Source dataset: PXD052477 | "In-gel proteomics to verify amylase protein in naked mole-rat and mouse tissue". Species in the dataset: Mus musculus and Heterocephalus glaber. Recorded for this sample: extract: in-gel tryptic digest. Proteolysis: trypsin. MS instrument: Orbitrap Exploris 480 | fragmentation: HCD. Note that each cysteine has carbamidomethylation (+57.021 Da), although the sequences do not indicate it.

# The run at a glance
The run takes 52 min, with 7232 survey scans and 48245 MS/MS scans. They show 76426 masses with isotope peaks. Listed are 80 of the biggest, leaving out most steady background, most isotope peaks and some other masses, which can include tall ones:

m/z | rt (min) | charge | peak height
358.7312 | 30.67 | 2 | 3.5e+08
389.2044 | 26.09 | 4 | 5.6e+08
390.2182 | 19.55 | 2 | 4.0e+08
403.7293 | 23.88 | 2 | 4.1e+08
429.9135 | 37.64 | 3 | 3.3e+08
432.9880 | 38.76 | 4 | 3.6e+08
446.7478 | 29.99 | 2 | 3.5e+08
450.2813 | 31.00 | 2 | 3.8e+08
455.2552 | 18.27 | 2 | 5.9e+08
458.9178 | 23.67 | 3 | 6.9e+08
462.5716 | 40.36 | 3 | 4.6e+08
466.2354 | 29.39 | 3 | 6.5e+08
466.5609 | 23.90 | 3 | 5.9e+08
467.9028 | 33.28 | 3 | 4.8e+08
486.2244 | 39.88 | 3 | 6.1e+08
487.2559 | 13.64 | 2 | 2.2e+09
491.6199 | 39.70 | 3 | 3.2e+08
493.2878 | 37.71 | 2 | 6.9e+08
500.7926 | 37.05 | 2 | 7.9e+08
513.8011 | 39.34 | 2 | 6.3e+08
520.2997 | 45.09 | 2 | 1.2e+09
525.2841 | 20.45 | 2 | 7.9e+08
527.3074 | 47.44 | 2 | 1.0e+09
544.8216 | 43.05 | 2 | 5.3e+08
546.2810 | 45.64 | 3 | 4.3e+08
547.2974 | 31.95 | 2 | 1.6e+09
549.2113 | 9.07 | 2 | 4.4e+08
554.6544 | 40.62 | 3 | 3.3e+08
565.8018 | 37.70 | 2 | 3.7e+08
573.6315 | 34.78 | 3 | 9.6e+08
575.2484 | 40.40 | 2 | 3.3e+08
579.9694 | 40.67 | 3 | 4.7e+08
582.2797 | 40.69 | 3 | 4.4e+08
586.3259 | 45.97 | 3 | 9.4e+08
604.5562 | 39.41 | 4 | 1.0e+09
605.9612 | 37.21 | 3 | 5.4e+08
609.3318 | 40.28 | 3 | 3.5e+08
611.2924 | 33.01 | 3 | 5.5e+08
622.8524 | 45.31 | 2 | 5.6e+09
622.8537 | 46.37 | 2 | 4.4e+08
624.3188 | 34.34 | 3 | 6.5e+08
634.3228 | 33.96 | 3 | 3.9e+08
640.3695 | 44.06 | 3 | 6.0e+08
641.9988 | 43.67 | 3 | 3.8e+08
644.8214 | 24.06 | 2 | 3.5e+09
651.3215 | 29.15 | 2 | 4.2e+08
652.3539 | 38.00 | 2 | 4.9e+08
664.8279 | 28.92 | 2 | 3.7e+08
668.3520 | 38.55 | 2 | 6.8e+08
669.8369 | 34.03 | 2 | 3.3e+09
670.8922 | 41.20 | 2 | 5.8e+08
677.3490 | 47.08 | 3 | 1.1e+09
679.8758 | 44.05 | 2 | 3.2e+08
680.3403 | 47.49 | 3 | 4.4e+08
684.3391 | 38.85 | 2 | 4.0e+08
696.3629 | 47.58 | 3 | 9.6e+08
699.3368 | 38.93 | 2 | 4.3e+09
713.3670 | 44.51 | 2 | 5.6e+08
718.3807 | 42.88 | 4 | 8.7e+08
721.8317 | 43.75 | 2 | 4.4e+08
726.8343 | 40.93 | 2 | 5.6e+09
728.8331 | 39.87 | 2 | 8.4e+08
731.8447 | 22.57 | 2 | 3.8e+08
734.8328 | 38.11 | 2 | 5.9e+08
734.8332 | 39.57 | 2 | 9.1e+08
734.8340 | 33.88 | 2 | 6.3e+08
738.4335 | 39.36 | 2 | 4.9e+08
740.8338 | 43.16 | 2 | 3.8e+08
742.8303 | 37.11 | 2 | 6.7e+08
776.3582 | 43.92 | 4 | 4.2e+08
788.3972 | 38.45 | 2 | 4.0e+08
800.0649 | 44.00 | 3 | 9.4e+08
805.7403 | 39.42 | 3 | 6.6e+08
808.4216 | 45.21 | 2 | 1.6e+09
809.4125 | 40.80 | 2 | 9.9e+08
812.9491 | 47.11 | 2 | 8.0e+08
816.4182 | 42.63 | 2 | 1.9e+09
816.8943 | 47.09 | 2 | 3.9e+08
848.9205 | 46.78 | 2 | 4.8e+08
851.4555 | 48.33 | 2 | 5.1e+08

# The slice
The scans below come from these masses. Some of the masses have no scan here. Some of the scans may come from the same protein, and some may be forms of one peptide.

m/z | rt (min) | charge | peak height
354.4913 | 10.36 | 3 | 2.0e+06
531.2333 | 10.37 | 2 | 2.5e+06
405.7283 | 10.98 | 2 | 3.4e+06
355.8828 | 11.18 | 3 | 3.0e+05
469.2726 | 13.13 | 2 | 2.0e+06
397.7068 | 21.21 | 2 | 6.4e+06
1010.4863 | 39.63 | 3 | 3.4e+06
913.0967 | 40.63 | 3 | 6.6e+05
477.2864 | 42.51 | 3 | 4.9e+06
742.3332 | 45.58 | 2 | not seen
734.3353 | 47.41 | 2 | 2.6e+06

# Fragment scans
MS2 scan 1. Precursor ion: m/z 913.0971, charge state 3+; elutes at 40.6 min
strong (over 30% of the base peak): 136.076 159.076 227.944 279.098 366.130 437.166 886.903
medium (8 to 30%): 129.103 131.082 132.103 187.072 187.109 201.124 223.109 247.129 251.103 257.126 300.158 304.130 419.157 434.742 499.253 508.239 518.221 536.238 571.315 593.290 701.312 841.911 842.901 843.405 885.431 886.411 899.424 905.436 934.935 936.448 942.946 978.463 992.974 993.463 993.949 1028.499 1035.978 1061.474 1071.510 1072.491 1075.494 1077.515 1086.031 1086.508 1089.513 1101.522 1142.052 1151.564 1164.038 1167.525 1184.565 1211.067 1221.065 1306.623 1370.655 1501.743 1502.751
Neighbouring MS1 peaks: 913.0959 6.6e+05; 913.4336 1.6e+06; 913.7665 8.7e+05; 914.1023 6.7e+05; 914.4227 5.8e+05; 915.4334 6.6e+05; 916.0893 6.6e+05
Assignments: y(1) = 132.10; y(2) = 247.13; y(14) = 1501.74; y(17) 2+ = 936.45; y(21) 2+ = 1101.52; b(2) = 159.08; b(4) = 437.17; b(5) = 536.24; b(21) 2+ = 1089.51; y(3)-H2O = 300.16; y(9)-H2O = 885.43; y(9)-NH3 = 886.41; y(22)-H2O 2+ = 1142.05; b(3)-H2O = 304.13; b(4)-H2O = 419.16; b(5)-H2O = 518.22; a(2) = 131.08; a(5) = 508.24; internal AGQ = 257.13; internal SYD = 366.13; immonium Y = 136.08; y(14) 13C = 1502.75
Assignment: ASYDVSDAGQLEPVHQHGTQGELADI, 90%
Source protein: ATP-dependent 6-phosphofructokinase (PFKP, A0A0P6K2H8, Heterocephalus glaber)

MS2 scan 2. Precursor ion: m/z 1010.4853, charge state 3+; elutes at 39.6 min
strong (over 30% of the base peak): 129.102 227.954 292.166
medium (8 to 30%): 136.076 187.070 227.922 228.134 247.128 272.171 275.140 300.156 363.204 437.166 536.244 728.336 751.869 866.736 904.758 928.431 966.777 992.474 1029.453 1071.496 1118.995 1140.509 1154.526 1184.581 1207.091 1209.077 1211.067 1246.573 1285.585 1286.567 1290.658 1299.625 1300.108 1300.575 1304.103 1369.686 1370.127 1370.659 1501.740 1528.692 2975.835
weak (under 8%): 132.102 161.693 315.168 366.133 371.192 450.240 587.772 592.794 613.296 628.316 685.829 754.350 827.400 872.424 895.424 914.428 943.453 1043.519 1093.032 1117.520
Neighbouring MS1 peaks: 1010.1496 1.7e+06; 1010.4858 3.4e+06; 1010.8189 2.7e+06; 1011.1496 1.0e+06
Assignments: y(1) = 132.10; y(2) = 247.13; y(14) = 1501.74; y(16) 2+ = 872.42; b(2) = 292.17; b(3) = 363.20; b(4) = 450.24; b(5) = 613.30; b(6) = 728.34; b(7) = 827.40; b(8) = 914.43; b(9) = 1029.45; b(12) = 1285.59; y(3)-H2O = 300.16; y(21)-NH3 2+ = 1093.03; b(2)-NH3 = 275.14; internal SYD = 366.13; internal QLE = 371.19; internal ASYD = 437.17; immonium Y = 136.08
Assignment: YKASYDVSDAGQLEPVHQHGTQGELADI isolated at M+1, 65% / YKASYDVSDAGQ(+0.98)LEPVHQHGTQGELADI, 25%
Source protein: ATP-dependent 6-phosphofructokinase (PFKP, A0A0P6K2H8, Heterocephalus glaber)

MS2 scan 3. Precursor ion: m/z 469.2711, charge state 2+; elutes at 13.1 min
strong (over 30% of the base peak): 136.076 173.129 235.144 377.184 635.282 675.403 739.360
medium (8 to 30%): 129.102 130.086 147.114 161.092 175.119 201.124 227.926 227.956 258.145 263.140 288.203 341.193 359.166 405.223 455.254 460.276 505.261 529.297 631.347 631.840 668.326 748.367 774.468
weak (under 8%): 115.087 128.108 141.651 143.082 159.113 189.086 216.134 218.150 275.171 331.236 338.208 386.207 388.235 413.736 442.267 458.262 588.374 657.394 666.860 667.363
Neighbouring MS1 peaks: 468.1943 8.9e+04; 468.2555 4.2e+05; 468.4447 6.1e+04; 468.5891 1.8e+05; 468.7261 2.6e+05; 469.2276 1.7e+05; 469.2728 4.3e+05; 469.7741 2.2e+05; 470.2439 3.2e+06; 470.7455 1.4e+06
Assignments: y(1) = 147.11; y(2) = 218.15; y(3) = 331.24; y(4) = 460.28; y(5) = 588.37; y(6) = 675.40; y(6) 2+ = 338.21; y(7) = 774.47; b(2) = 263.14; y(1)-H2O = 129.10; y(1)-NH3 = 130.09; y(2)-NH3 = 201.12; y(4)-H2O = 442.27; y(6)-H2O = 657.39; a(2) = 235.14; internal SK = 216.13; internal KE = 258.15; internal SKEL = 458.26; immonium Y = 136.08
Assignment: YVSKELAK, 99%
Source protein: Eukaryotic translation initiation factor 5 (Eif5, P59325, Mus musculus)

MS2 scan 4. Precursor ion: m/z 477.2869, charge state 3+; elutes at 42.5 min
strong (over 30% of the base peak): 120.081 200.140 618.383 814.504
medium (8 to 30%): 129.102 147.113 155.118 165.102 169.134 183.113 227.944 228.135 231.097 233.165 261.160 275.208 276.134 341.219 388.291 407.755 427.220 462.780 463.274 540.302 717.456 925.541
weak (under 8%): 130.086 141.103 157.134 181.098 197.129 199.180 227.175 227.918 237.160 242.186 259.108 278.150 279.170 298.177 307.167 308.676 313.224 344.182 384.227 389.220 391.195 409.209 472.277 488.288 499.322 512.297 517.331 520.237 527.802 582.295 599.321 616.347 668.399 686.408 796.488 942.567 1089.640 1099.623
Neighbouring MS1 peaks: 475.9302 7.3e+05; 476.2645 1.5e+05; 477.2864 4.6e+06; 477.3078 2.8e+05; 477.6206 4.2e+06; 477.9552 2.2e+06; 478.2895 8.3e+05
Assignments: y(1) = 147.11; y(2) = 275.21; y(3) = 388.29; y(4) = 517.33; y(5) = 618.38; y(6) = 717.46; y(7) = 814.50; y(7) 2+ = 407.76; y(8) = 942.57; y(9) = 1089.64; b(2) = 228.14; b(3) = 341.22; b(4) = 488.29; b(5) = 616.35; y(1)-H2O = 129.10; y(1)-NH3 = 130.09; y(4)-H2O = 499.32; y(7)-H2O = 796.49; y(8)-NH3 = 925.54; y(8)-H2O 2+ = 462.78; y(8)-NH3 2+ = 463.27; b(5)-NH3 = 599.32; a(2) = 200.14; a(3) = 313.22; internal PV-CO = 169.13; internal PV = 197.13; internal LL-CO = 199.18; internal LL = 227.18; internal TE = 231.10; internal LF-CO = 233.17; internal LK = 242.19; internal LF = 261.16; internal FQ = 276.13; internal PVT = 298.18; internal TEL = 344.18; internal LFQ = 389.22; internal PVTE = 427.22; internal TELK = 472.28; internal PVTEL = 540.30; internal PVTELK = 668.40; immonium F = 120.08
Assignment: NLLFQPVTELKK, 99%
Source protein: ATP-dependent 6-phosphofructokinase (PFKP, A0A0P6K2H8, Heterocephalus glaber)

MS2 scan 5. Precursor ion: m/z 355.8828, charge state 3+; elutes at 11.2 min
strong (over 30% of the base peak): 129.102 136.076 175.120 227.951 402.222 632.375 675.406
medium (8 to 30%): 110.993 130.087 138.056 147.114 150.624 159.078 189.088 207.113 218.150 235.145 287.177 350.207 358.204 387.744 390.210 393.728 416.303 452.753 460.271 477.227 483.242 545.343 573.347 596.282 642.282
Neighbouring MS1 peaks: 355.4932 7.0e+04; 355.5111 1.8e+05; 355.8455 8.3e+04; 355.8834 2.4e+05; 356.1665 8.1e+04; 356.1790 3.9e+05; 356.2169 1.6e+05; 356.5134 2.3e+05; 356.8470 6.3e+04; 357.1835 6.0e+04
Compared with scan 3, this peptide measures about 128.10 Da heavier. Shared peaks include that scan's y(1), y(2), y(4) and y(6).
Assignments: y(1) = 147.11; y(2) = 218.15; y(4) = 460.27; y(6) = 675.41; y(7) 2+ = 387.74; y(1)-H2O = 129.10; y(1)-NH3 = 130.09; parent-NH3 3+ = 350.21; immonium Y = 136.08
Assignment: KYVSKELAK, 90%
Source protein: Eukaryotic translation initiation factor 5 (Eif5, P59325, Mus musculus)

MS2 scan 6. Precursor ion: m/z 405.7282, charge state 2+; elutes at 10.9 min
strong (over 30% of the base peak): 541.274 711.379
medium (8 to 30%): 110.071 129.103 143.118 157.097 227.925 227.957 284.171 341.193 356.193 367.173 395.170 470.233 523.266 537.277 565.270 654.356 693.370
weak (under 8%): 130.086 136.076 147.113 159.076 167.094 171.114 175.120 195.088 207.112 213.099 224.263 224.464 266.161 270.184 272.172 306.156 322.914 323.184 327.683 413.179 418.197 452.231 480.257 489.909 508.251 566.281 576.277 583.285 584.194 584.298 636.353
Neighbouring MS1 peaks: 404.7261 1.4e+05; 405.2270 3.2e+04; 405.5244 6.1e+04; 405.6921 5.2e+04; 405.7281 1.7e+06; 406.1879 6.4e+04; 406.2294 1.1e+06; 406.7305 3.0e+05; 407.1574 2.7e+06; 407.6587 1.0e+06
Assignments: y(1) = 147.11; y(2) = 284.17; y(3) = 341.19; y(4) = 470.23; y(5) = 541.27; y(6) = 654.36; y(6) 2+ = 327.68; y(7) = 711.38; y(7) 2+ = 356.19; b(2) = 157.10; b(3) = 270.18; y(1)-NH3 = 130.09; y(2)-H2O = 266.16; y(3)-H2O = 323.18; y(5)-H2O = 523.27; y(6)-H2O = 636.35; y(7)-H2O = 693.37; a(2) = 129.10; internal GI-CO = 143.12; internal GH-CO = 167.09; internal GI = 171.11; internal GH = 195.09; internal AEGH = 395.17; immonium H = 110.07
Assignment: VGIAEGHK, 99%
Source protein: ATP-dependent 6-phosphofructokinase (PFKP, A0A0P6K2H8, Heterocephalus glaber)

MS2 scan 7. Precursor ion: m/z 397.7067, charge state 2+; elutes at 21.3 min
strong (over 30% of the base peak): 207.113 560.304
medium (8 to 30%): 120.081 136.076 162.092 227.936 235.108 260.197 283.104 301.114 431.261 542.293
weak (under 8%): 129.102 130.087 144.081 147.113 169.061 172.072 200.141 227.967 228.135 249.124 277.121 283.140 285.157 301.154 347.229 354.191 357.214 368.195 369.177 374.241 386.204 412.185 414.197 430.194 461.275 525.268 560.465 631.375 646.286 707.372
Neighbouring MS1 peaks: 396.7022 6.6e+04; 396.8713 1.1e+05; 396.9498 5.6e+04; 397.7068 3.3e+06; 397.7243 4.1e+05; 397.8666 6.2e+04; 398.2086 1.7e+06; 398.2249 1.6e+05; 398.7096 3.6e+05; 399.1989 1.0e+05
Assignments: y(1) = 147.11; y(2) = 260.20; y(3) = 374.24; y(4) = 431.26; y(5) = 560.30; y(6) = 707.37; y(6) 2+ = 354.19; b(2) = 235.11; y(1)-H2O = 129.10; y(1)-NH3 = 130.09; y(3)-NH3 = 357.21; y(5)-H2O = 542.29; a(2) = 207.11; internal GN = 172.07; internal NL-CO = 200.14; internal NL = 228.14; internal FE-CO = 249.12; internal FE = 277.12; internal EGN-H2O = 283.10; internal GNL = 285.16; internal EGN = 301.11; internal EGNL = 414.20; immonium F = 120.08
Assignment: SFEGNLK, 99%
Source protein: ATP-dependent 6-phosphofructokinase (PFKP, A0A0P6K2H8, Heterocephalus glaber)

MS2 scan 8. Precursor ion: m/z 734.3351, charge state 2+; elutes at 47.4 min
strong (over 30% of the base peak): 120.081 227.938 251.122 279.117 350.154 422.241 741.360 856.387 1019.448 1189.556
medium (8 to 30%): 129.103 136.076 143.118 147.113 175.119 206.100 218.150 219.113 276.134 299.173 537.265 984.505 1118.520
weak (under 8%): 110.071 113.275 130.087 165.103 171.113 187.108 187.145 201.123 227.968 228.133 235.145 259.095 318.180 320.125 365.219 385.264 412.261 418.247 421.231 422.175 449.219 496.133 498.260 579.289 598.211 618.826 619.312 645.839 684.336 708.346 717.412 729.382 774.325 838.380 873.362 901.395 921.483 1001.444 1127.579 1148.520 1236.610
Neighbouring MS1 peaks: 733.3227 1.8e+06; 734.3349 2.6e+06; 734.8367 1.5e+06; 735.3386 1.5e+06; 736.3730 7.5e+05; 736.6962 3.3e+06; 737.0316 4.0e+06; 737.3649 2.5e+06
Assignments: y(1) = 147.11; y(2) = 218.15; y(3) = 365.22; y(4) = 422.24; y(5) = 537.27; y(6) = 684.34; y(7) = 741.36; y(8) = 856.39; y(9) = 1019.45; y(10) = 1118.52; y(11) = 1189.56; b(2) = 279.12; b(3) = 350.15; b(4) = 449.22; y(1)-H2O = 129.10; y(1)-NH3 = 130.09; y(2)-NH3 = 201.12; y(8)-H2O = 838.38; y(9)-H2O = 1001.44; a(2) = 251.12; a(4) = 421.23; internal AV-CO = 143.12; internal AV = 171.11; internal FA = 219.11; internal GFA = 276.13; internal FAV = 318.18; internal DGF = 320.13; immonium F = 120.08; immonium Y = 136.08
Assignment: MFAVYDGFDGFAK, 99%
Source protein: ATP-dependent 6-phosphofructokinase (PFKP, A0A0P6K2H8, Heterocephalus glaber)

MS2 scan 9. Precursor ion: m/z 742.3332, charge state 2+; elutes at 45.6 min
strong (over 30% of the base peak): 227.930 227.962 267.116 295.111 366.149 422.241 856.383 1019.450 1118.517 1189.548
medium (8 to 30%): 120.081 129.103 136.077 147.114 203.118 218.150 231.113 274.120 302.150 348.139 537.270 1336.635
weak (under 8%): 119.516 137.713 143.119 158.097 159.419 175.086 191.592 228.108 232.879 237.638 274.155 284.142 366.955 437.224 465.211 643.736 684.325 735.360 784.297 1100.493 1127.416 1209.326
Compared with scan 8, this peptide measures about 16.00 Da heavier. The peaks in common include scan 8's y(2), y(4), y(5), y(6), y(8), y(9), y(10) and y(11). Moved by the same mass: that scan's b(2) to 295.11, b(3) to 366.15, b(4) to 465.21.
Assignments: y(1) = 147.11; y(2) = 218.15; y(4) = 422.24; y(5) = 537.27; y(6) = 684.33; y(8) = 856.38; y(9) = 1019.45; y(10) = 1118.52; y(11) = 1189.55; y(12) = 1336.64; b(2) = 295.11; b(3) = 366.15; b(4) = 465.21; y(1)-H2O = 129.10; y(10)-H2O = 1100.49; b(2)-CH4SO = 231.11; b(3)-CH4SO = 302.15; b(3)-H2O = 348.14; a(2) = 267.12; a(4) = 437.22; immonium F = 120.08; immonium Y = 136.08
Assignment: M(+15.99)FAVYDGFDGFAK, 99%
Source protein: ATP-dependent 6-phosphofructokinase (PFKP, A0A0P6K2H8, Heterocephalus glaber)

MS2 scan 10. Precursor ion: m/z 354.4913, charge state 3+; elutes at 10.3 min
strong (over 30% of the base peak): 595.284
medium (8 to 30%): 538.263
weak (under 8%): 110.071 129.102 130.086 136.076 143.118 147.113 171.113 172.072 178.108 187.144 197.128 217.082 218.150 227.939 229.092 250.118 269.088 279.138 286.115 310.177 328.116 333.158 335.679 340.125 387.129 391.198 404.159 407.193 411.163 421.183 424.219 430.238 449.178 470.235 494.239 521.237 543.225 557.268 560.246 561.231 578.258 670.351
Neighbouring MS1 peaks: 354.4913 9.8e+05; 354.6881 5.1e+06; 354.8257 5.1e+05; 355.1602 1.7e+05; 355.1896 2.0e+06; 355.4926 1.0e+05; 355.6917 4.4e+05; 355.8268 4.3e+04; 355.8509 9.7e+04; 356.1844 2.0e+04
Assignments: y(1) = 147.11; y(2) = 218.15; y(3) 2+ = 178.11; y(4) = 470.24; y(5) = 557.27; y(5) 2+ = 279.14; y(6) = 670.35; y(6) 2+ = 335.68; y(1)-H2O = 129.10; y(1)-NH3 = 130.09; y(7)-H2O 2+ = 391.20; b(3)-CH4SO = 328.12; b(8)-H2O 2+ = 449.18; parent-CH4SO 3+ = 333.16; immonium H = 110.07
Assignment: M(+15.99)DEISDHAK, 90%
Source protein: Eukaryotic translation initiation factor 5 (Eif5, P59325, Mus musculus)

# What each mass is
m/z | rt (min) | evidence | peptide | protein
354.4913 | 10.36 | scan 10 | M(+15.99)DEISDHAK | Eif5
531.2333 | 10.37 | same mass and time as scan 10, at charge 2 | M(+15.99)DEISDHAK | Eif5
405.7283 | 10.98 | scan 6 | VGIAEGHK | PFKP
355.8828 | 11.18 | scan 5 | KYVSKELAK | Eif5
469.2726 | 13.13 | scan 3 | YVSKELAK | Eif5
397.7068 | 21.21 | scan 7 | SFEGNLK | PFKP
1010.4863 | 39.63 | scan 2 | YKASYDVSDAGQLEPVHQHGTQGELADI isolated at M+1 (uncertain) | PFKP
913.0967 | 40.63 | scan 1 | ASYDVSDAGQLEPVHQHGTQGELADI | PFKP
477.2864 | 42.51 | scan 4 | NLLFQPVTELKK | PFKP
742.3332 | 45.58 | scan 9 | M(+15.99)FAVYDGFDGFAK | PFKP
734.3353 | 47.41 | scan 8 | MFAVYDGFDGFAK | PFKP

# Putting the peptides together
- Scans 1, 2, 4, 6, 7, 8 and 9: 6 peptides of ATP-dependent 6-phosphofructokinase (PFKP, A0A0P6K2H8, Heterocephalus glaber). These scans cover residues 386-392, 435-455, 726-737 and 764-791 of its 791 residues.
- Scans 3, 5 and 10: 3 peptides of Eukaryotic translation initiation factor 5 (Eif5, P59325, Mus musculus). These scans cover residues 214-222 and 359-367 of its 429 residues.